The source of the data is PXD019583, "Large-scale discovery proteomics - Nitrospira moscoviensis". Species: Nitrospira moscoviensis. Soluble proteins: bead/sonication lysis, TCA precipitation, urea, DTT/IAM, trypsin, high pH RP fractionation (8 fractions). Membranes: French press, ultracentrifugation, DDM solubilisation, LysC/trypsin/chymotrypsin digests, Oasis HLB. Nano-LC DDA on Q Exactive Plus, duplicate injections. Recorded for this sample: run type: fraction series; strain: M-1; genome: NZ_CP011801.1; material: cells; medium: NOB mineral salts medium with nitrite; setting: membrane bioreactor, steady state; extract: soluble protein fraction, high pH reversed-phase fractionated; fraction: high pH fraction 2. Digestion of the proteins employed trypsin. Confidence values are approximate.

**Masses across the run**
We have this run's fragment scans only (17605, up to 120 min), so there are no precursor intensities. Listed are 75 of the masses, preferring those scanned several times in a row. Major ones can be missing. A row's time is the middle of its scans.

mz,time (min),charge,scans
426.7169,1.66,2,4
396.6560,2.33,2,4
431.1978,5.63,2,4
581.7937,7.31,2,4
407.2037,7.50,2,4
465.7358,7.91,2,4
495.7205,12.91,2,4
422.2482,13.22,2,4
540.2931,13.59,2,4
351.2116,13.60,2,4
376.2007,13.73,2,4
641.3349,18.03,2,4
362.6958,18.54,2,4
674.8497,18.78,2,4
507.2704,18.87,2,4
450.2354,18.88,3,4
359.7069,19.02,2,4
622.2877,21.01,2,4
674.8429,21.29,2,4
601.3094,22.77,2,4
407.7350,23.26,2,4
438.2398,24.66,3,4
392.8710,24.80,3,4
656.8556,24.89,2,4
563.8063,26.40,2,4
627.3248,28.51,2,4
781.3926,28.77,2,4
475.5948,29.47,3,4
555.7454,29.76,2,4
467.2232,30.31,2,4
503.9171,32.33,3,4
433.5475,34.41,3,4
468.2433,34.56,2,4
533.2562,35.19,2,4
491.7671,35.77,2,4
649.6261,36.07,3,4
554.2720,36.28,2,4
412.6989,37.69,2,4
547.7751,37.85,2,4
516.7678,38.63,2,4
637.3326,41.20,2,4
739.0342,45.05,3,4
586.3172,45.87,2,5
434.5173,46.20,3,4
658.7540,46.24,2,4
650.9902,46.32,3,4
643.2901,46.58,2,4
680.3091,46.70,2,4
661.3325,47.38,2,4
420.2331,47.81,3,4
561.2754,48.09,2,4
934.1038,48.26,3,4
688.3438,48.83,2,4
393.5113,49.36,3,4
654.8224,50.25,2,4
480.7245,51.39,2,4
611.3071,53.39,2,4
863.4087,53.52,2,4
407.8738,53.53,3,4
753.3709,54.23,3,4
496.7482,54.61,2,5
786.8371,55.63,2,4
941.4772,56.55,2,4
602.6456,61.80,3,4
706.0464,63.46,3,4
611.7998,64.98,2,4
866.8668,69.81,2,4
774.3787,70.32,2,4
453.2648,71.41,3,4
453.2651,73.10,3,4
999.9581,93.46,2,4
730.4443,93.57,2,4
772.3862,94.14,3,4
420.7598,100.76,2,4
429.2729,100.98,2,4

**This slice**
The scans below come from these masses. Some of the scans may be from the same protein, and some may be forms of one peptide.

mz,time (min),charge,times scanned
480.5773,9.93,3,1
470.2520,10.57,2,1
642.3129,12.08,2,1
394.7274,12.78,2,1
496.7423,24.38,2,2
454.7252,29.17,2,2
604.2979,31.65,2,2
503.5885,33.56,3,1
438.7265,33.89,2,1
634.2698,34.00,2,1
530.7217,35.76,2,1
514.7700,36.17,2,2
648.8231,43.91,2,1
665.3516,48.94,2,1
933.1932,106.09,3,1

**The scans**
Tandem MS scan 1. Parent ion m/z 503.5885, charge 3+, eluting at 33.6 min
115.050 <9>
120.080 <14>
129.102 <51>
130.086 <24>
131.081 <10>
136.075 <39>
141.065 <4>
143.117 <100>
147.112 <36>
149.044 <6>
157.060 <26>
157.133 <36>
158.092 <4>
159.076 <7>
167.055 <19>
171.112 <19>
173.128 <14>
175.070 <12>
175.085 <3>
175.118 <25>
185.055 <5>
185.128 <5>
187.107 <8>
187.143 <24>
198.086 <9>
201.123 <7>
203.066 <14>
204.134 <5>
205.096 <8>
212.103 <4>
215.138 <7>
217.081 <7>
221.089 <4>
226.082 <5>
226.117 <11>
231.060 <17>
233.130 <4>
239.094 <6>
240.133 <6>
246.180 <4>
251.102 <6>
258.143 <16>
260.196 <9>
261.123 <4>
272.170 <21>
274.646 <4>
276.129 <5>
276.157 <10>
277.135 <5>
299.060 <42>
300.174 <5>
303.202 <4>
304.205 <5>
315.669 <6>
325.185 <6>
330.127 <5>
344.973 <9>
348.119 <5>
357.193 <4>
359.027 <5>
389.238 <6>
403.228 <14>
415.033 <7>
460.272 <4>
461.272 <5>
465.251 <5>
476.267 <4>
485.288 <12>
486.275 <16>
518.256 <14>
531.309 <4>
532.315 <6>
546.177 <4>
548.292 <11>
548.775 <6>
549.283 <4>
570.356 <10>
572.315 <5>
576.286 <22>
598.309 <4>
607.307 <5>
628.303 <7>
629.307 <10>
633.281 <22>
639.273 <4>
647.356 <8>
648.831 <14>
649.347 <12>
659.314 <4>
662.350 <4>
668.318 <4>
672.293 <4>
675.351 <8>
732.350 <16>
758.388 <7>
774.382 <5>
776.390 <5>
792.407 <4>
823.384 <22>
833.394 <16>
Proposed peptide: FRGSQVTVDDVER isolated at M+1 - probable, 90%
Fragment ions:
mz,ion
175.118,y1
403.228,y3
518.256,y4
633.281,y5
732.350,y6
833.394,y7
576.286,b5
675.351,b6
776.390,b7
158.092,y1-NH3
758.388,b7-H2O
548.292,a5
647.356,a6
120.080,immonium F

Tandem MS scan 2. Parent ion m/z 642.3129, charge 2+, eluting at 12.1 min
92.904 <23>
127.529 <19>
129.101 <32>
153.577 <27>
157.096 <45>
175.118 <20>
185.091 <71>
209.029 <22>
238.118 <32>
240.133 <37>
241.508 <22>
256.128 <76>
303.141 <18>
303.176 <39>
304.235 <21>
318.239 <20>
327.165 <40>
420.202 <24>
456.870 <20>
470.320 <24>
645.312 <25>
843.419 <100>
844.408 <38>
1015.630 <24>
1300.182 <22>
Proposed peptide: SPAANPTGPASGEK - probable, 90%
Fragment ions:
mz,ion
420.202,y4
645.312,y7
843.419,y9
185.091,b2
256.128,b3
327.165,b4
129.101,y1-H2O
238.118,b3-H2O
157.096,a2
240.133,int. PAA

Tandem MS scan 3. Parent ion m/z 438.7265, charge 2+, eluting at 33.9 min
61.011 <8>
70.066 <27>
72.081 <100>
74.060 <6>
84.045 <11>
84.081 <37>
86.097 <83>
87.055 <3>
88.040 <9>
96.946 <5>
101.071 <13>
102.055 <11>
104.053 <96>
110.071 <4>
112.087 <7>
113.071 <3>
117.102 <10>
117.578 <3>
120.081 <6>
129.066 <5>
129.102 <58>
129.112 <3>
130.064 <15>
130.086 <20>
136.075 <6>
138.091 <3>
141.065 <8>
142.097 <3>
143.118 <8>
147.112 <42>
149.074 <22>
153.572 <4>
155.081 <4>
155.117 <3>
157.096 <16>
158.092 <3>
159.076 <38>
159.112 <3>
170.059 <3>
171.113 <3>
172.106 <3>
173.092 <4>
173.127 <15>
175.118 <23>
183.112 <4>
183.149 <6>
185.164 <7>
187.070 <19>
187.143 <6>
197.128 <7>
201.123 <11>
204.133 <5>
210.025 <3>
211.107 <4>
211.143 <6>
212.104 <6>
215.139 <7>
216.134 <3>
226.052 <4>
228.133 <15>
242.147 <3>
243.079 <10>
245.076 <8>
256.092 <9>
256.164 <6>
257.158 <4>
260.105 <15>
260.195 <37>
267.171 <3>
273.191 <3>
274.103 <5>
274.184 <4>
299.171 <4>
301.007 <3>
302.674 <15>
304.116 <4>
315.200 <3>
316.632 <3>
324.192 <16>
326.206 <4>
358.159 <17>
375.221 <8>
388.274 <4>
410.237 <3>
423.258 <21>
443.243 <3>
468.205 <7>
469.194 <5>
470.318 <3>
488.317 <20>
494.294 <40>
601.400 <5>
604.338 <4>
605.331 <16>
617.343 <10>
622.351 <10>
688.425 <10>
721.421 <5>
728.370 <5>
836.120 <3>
Proposed peptide: not identified

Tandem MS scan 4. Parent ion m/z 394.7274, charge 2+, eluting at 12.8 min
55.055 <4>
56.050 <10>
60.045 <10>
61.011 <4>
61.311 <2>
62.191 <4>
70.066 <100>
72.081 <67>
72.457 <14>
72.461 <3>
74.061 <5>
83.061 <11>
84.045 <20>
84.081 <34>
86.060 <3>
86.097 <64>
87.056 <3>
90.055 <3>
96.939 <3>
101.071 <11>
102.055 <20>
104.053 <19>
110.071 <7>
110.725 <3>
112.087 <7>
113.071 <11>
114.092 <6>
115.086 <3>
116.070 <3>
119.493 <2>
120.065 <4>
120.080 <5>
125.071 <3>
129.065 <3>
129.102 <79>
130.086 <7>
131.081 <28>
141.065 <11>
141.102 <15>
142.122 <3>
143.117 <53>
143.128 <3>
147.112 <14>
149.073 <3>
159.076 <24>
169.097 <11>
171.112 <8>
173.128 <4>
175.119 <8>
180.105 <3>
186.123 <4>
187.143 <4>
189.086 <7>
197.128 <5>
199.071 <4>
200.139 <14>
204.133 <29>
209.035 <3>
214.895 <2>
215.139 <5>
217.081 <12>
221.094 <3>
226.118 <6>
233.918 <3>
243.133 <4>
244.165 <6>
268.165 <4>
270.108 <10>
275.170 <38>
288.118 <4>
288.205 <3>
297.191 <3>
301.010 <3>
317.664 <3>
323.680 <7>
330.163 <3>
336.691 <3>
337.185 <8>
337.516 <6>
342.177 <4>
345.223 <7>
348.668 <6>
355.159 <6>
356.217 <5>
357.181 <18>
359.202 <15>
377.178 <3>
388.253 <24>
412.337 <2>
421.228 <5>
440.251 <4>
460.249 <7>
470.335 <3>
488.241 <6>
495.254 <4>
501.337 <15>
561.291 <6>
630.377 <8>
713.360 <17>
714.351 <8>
Proposed peptide: ASEILAGK - confident, 99%
Fragment ions:
mz,ion
147.112,y1
204.133,y2
275.170,y3
388.253,y4
501.337,y5
630.377,y6
159.076,b2
288.118,b3
129.102,y1-H2O
130.086,y1-NH3
186.123,y2-H2O
141.065,b2-H2O
270.108,b3-H2O
131.081,a2
330.163,int. SEI
356.217,int. EIL
60.045,immonium S
84.045,immonium E-H2O
84.081,immonium K-NH3
86.097,immonium L/I
102.055,immonium E

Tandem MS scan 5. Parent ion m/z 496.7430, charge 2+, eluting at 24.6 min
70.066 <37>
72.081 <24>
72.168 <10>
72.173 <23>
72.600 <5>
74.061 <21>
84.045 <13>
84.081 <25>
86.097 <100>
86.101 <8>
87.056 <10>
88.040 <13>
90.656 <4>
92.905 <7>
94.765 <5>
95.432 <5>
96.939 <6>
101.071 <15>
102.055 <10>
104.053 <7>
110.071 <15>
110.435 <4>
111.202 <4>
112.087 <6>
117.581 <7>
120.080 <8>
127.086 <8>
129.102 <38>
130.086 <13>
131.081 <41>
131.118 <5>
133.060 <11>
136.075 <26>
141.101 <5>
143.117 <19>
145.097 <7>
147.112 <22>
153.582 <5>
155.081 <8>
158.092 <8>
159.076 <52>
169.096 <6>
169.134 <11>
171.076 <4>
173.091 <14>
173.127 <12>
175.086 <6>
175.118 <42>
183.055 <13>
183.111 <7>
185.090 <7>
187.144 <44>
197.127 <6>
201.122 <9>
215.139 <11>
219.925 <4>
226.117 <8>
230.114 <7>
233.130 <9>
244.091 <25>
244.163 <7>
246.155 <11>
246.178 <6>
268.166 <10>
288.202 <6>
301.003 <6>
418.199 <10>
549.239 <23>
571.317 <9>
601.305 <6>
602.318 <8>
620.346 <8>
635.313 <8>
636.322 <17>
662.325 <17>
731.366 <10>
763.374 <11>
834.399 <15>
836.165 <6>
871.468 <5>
Proposed peptide: SAATLMNER - confident, 99%
Fragment ions:
mz,ion
175.118,y1
418.199,y3
549.239,y4
662.325,y5
763.374,y6
834.399,y7
159.076,b2
230.114,b3
158.092,y1-NH3
131.081,a2
74.061,immonium T
84.045,immonium E-H2O
86.097,immonium L/I
87.056,immonium N
102.055,immonium E
104.053,immonium M
112.087,immonium R-NH3

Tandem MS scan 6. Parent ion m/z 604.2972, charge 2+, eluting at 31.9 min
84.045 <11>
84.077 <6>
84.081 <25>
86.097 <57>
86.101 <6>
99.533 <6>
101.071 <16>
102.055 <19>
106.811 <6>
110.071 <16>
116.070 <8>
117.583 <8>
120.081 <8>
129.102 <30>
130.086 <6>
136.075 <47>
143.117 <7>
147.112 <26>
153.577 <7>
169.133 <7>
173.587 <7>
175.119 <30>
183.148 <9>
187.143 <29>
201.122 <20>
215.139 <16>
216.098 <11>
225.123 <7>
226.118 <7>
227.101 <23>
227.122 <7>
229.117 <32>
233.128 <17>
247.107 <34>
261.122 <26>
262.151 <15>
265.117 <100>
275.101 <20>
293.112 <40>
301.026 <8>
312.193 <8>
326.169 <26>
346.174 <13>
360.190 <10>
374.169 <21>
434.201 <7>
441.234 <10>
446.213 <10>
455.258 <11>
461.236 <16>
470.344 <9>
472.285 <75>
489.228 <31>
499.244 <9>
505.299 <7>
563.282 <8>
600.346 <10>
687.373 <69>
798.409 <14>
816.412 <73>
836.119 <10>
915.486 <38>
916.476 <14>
Proposed peptide: EYVESQPLSR - confident, 99%
Fragment ions:
mz,ion
175.119,y1
262.151,y2
472.285,y4
600.346,y5
687.373,y6
816.412,y7
915.486,y8
293.112,b2
455.258,y4-NH3
798.409,y7-H2O
275.101,b2-H2O
374.169,b3-H2O
102.055,a1
265.117,a2
201.122,int. LS
216.098,int. SQ
226.118,int. QP
229.117,int. VE
84.045,immonium E-H2O
86.097,immonium L/I
101.071,immonium Q
136.075,immonium Y

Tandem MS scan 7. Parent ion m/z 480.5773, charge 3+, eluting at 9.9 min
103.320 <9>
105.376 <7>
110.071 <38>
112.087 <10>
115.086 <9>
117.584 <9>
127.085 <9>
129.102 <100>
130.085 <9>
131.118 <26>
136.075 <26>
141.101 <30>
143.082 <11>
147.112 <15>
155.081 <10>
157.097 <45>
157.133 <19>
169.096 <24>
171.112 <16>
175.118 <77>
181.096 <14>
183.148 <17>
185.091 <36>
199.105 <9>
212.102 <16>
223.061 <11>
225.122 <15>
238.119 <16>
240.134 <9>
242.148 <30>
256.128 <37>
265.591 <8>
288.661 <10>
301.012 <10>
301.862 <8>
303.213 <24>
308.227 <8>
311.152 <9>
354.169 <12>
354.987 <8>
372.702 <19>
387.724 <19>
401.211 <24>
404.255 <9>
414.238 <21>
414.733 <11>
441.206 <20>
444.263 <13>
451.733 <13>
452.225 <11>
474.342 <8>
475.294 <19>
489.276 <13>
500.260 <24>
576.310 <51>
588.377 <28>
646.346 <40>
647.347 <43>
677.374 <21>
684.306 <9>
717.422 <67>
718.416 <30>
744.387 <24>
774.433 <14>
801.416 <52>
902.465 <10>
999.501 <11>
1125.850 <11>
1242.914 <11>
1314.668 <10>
Against scan 2, the neutral mass is about 156.10 Da heavier. Recurring here: scan 2's b2 and b3. Shifted by that mass: scan 2's y4 to 576.310 (y5 here), y7 to 801.416 (y8 here), y9 to 999.501 (y10 here).
Proposed peptide: SPAANPTGPASGEKR - confident, 99%
Fragment ions:
mz,ion
175.118,y1
303.213,y2
489.276,y4
576.310,y5
288.661,y5 2+
647.347,y6
744.387,y7
372.702,y7 2+
801.416,y8
401.211,y8 2+
902.465,y9
451.733,y9 2+
999.501,y10
500.260,y10 2+
185.091,b2
256.128,b3
441.206,b5
414.238,y3-H2O
238.119,b3-H2O
157.097,a2
240.134,int. PAA
112.087,immonium R-NH3

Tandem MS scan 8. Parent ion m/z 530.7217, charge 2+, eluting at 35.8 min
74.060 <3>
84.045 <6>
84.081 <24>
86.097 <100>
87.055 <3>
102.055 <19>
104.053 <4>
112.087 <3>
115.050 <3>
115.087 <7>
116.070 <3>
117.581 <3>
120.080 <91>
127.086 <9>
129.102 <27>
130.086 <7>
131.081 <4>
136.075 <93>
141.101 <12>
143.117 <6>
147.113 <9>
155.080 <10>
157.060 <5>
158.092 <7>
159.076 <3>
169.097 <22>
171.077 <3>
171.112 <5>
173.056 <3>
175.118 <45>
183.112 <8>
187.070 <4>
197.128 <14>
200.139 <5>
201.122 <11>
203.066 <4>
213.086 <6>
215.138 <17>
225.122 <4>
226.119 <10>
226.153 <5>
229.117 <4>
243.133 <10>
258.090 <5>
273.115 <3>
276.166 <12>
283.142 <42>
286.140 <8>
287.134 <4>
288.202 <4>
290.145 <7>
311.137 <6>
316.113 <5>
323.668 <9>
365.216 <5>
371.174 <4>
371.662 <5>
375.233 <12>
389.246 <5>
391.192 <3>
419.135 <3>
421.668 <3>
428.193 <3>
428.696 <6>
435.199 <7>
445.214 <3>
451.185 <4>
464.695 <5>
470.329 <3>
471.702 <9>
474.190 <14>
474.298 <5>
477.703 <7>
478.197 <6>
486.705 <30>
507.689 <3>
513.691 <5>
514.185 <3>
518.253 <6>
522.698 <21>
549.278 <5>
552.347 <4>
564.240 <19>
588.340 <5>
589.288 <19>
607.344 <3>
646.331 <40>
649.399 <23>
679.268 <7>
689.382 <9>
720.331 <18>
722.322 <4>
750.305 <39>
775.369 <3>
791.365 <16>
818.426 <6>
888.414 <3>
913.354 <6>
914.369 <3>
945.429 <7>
Proposed peptide: FYADEMER - confident, 99%
Fragment ions:
mz,ion
175.118,y1
435.199,y3
564.240,y4
679.268,y5
750.305,y6
311.137,b2
158.092,y1-NH3
287.134,y2-NH3
283.142,a2
316.113,int. ADE
84.045,immonium E-H2O
102.055,immonium E
104.053,immonium M
112.087,immonium R-NH3
120.080,immonium F
136.075,immonium Y
Apparently also in the isolation window: IGPAMAVEDR, charge 2, m/z 529.77; its peaks: b2 171.112, y2 290.145, y4 518.253, y5 589.288, y6 720.331, y7 791.365, y8 888.414

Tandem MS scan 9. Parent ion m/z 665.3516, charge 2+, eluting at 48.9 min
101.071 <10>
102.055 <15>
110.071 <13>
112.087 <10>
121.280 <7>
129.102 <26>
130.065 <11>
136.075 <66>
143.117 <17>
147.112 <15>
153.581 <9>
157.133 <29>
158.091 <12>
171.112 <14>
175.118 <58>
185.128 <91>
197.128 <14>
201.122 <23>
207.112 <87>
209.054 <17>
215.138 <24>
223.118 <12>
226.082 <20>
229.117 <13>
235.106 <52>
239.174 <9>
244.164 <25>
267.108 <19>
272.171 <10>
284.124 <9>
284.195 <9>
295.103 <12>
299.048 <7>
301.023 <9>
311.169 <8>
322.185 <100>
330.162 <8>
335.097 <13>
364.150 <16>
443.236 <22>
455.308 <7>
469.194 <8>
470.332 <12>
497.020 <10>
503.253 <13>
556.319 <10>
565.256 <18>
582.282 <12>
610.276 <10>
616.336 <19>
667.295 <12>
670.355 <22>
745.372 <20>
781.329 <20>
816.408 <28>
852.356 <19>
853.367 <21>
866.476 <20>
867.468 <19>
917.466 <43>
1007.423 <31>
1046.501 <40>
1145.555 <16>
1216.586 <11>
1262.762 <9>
Proposed peptide: IAVETAELNVDR - confident, 99%
Fragment ions:
mz,ion
175.118,y1
503.253,y4
616.336,y5
745.372,y6
816.408,y7
917.466,y8
1046.501,y9
1145.555,y10
1216.586,y11
185.128,b2
284.195,b3
158.091,y1-NH3
157.133,a2
330.162,int. VET
102.055,immonium E
112.087,immonium R-NH3

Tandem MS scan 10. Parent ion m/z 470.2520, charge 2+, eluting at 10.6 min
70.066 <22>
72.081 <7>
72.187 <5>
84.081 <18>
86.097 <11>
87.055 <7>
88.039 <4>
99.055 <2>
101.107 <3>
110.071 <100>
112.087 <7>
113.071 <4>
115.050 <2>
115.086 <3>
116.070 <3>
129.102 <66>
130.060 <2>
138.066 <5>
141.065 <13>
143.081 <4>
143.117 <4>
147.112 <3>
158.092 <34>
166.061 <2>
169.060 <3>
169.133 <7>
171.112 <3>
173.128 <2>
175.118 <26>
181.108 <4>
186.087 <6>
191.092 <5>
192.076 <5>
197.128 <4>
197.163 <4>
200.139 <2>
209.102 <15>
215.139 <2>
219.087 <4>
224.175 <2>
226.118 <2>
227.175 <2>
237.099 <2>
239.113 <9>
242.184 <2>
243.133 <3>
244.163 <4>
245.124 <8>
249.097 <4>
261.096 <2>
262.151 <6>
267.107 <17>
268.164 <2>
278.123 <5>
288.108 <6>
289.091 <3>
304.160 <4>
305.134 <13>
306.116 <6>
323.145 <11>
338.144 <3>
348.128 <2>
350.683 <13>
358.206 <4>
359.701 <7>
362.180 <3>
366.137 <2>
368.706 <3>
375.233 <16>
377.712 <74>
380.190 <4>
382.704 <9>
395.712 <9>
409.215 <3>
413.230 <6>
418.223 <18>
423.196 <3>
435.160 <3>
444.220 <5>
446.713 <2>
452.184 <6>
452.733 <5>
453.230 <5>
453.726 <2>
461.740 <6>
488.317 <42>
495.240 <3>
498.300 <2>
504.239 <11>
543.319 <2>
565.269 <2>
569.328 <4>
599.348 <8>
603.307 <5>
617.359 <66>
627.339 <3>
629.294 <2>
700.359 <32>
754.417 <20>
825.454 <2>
Proposed peptide: NAHEILSR - confident, 99%
Fragment ions:
mz,ion
175.118,y1
262.151,y2
375.233,y3
488.317,y4
617.359,y5
754.417,y6
377.712,y6 2+
825.454,y7
413.230,y7 2+
186.087,b2
323.145,b3
452.184,b4
565.269,b5
245.124,y2-NH3
358.206,y3-NH3
599.348,y5-H2O
368.706,y6-H2O 2+
169.060,b2-NH3
305.134,b3-H2O
306.116,b3-NH3
435.160,b4-NH3
87.055,a1
158.092,a2
461.740,precursor-NH3 2+
181.108,int. AH-CO
209.102,int. AH
215.139,int. EI-CO
227.175,int. IL
239.113,int. HE-CO
243.133,int. EI
249.097,int. HE-H2O
267.107,int. HE
338.144,int. AHE
362.180,int. HEI-H2O
380.190,int. HEI
86.097,immonium L/I
110.071,immonium H
112.087,immonium R-NH3

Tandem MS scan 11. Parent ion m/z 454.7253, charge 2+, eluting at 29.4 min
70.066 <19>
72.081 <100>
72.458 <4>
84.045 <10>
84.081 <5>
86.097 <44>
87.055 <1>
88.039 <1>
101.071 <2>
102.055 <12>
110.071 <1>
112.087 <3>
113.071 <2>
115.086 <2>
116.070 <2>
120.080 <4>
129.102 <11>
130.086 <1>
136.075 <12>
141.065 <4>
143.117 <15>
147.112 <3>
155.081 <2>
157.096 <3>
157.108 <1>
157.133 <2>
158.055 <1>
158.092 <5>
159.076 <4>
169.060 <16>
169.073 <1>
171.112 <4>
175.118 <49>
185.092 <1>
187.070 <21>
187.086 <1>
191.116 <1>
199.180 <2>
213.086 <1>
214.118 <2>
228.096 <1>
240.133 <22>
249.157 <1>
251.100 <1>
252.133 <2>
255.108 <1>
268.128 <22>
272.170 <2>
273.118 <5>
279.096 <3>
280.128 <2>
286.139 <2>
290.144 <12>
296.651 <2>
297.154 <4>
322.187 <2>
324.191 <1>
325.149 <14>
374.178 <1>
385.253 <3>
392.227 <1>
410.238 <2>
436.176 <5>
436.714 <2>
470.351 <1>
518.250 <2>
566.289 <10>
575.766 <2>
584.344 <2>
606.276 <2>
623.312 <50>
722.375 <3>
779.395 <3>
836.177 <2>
Proposed peptide: EGVGLYDR - confident, 99%
Fragment ions:
mz,ion
175.118,y1
290.144,y2
566.289,y4
623.312,y5
722.375,y6
779.395,y7
187.070,b2
286.139,b3
157.108,y1-H2O
158.092,y1-NH3
273.118,y2-NH3
436.176,y3-NH3
169.060,b2-H2O
268.128,b3-H2O
325.149,b4-H2O
102.055,a1
159.076,a2
129.102,int. GV-CO
143.117,int. GL-CO
157.096,int. GV
171.112,int. GL
214.118,int. GVG
251.100,int. YD-CO
279.096,int. YD
72.081,immonium V
84.045,immonium E-H2O
86.097,immonium L/I
88.039,immonium D
112.087,immonium R-NH3
136.075,immonium Y

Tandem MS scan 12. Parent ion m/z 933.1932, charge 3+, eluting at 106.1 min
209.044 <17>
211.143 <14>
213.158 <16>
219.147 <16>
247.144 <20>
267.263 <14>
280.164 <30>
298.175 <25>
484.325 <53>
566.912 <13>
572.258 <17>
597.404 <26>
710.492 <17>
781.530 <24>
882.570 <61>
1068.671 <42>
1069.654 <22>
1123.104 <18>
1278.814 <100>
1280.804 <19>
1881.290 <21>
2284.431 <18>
Proposed peptide: FVEGGGTEEATTILLPLSVTALLPVLR isolated at M+1 - probable, 90%
Fragment ions:
mz,ion
484.325,y4
597.404,y5
710.492,y6
781.530,y7
882.570,y8
1068.671,y10
1278.814,y12
247.144,b2
219.147,a2
211.143,int. LP
213.158,int. VL
280.164,int. PLS-H2O
298.175,int. PLS

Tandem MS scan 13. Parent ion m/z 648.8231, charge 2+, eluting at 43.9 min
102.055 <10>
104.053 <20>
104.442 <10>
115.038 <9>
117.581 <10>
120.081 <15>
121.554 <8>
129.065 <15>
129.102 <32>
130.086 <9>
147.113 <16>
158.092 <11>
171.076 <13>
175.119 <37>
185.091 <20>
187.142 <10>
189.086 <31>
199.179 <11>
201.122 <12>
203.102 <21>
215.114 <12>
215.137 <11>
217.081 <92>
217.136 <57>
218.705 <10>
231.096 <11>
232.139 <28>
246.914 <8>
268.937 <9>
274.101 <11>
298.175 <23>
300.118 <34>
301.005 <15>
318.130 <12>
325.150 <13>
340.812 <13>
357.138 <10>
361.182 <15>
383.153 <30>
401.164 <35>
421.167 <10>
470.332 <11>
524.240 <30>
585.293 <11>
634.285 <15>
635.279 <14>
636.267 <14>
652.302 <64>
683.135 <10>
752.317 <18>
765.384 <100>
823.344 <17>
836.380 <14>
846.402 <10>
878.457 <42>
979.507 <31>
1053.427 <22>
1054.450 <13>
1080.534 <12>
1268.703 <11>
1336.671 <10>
Proposed peptide: TDTTLIQYEGR - confident, 99%
Fragment ions:
mz,ion
175.119,y1
232.139,y2
361.182,y3
524.240,y4
652.302,y5
765.384,y6
878.457,y7
979.507,y8
217.081,b2
318.130,b3
158.092,y1-NH3
215.114,y2-NH3
634.285,y5-H2O
635.279,y5-NH3
300.118,b3-H2O
401.164,b4-H2O
189.086,a2
185.091,int. TT-H2O
187.142,int. TL-CO
203.102,int. TT
215.137,int. TL
421.167,int. QYE
102.055,immonium E

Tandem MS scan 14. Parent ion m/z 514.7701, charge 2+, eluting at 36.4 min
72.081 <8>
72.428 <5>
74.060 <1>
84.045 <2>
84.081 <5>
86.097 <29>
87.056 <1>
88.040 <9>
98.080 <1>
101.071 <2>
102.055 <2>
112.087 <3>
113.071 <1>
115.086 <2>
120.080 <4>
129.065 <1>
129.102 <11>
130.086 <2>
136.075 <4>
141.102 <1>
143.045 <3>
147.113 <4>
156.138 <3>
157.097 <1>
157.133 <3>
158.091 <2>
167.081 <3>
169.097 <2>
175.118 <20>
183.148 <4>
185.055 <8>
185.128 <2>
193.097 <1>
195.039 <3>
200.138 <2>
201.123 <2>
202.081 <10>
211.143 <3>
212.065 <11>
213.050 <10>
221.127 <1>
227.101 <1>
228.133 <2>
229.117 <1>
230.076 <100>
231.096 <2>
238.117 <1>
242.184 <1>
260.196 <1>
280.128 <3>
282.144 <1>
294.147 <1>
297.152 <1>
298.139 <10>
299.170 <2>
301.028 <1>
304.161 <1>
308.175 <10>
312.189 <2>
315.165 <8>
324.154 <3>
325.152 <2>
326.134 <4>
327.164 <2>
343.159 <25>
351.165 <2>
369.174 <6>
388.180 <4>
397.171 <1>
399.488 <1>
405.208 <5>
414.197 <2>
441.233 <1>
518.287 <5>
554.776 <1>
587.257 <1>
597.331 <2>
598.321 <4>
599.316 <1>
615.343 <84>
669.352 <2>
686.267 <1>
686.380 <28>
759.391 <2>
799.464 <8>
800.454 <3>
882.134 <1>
Proposed peptide: DNLAPLTER - confident, 99%
Fragment ions:
mz,ion
175.118,y1
304.161,y2
405.208,y3
518.287,y4
615.343,y5
308.175,y5 2+
686.380,y6
799.464,y7
230.076,b2
343.159,b3
414.197,b4
158.091,y1-NH3
388.180,y3-NH3
597.331,y5-H2O
598.321,y5-NH3
299.170,y5-H2O 2+
669.352,y6-NH3
212.065,b2-H2O
213.050,b2-NH3
325.152,b3-H2O
326.134,b3-NH3
397.171,b4-NH3
88.040,a1
202.081,a2
315.165,a3
141.102,int. AP-CO
157.133,int. LA-CO
169.097,int. AP
183.148,int. PL-CO
185.128,int. LA
200.138,int. NL-CO
211.143,int. PL
228.133,int. NL
231.096,int. TE
312.189,int. PLT
441.233,int. PLTE
74.060,immonium T
84.045,immonium E-H2O
86.097,immonium L/I
87.056,immonium N
102.055,immonium E
112.087,immonium R-NH3

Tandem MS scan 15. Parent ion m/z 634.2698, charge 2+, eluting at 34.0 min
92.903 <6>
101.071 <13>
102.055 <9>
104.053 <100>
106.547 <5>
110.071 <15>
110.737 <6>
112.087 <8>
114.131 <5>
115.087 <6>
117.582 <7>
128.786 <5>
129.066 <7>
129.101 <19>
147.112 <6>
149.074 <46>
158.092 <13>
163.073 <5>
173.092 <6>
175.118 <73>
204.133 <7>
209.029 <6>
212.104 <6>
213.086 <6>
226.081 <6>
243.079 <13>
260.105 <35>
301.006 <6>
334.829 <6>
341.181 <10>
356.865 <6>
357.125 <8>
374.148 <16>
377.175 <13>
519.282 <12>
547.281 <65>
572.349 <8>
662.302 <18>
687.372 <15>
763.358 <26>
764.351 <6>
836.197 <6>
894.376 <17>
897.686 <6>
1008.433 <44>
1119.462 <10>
Proposed peptide: MQNMTN(+0.98)GISDR - confident, 99%
Fragment ions:
mz,ion
175.118,y1
377.175,y3
547.281,y5
662.302,y6
763.358,y7
1008.433,y9
260.105,b2
374.148,b3
158.092,y1-NH3
1119.462,y10-NH3
243.079,b2-NH3
357.125,b3-NH3
101.071,immonium Q
104.053,immonium M
112.087,immonium R-NH3

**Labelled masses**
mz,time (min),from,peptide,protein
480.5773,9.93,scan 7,SPAANPTGPASGEKR,Sulfatase-modifying factor enzyme-like domain-containing protein (A0A0K2GGU1)
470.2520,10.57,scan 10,NAHEILSR,Methyltransferase FkbM domain-containing protein (A0A0K2GG09)
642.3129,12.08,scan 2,SPAANPTGPASGEK,Sulfatase-modifying factor enzyme-like domain-containing protein (A0A0K2GGU1)
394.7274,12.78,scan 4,ASEILAGK,Putative transcription regulator with HTH domain (A0A0K2GIE3)
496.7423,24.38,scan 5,SAATLMNER,putA
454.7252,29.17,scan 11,EGVGLYDR,galT
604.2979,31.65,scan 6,EYVESQPLSR,putA
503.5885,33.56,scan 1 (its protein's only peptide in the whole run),FRGSQVTVDDVER isolated at M+1,Three-Cys-motif partner protein TcmP (A0A0K2GFT0) (rests on one peptide)
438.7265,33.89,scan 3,unassigned,-
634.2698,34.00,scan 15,MQNMTN(+0.98)GISDR,Putative transcription regulator with HTH domain (A0A0K2GIE3)
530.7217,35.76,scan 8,FYADEMER,putA
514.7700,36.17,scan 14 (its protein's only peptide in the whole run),DNLAPLTER,"Glycosyl transferase, family 2 (A0A0K2GJK4) (rests on one peptide)"
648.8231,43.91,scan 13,TDTTLIQYEGR,Methyltransferase FkbM domain-containing protein (A0A0K2GG09)
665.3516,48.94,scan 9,IAVETAELNVDR,"Putative Efflux transporter, membrane fusion protein (A0A0K2GIH5)"
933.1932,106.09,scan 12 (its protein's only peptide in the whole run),FVEGGGTEEATTILLPLSVTALLPVLR isolated at M+1,Polymerase nucleotidyl transferase domain-containing protein (A0A0K2GDX5) (rests on one peptide)

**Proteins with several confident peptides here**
- Scans 2 and 7: 2 peptides of Sulfatase-modifying factor enzyme-like domain-containing protein (NITMOv2_3784, A0A0K2GGU1). These scans cover residues 226-240 of its 281 residues.
- Scans 4 and 15: 2 peptides of Putative transcription regulator with HTH domain (NITMOv2_4357, A0A0K2GIE3). These scans cover residues 1-11 and 99-106 of its 413 residues.
- Scans 5, 6 and 8: 3 peptides of Bifunctional protein PutA (putA, A0A0K2GCA8). These scans cover residues 451-460, 580-588 and 620-627 of its 999 residues.
- Scans 10 and 13: 2 peptides of Methyltransferase FkbM domain-containing protein (NITMOv2_3503, A0A0K2GG09). These scans cover residues 37-47 and 178-185 of its 232 residues.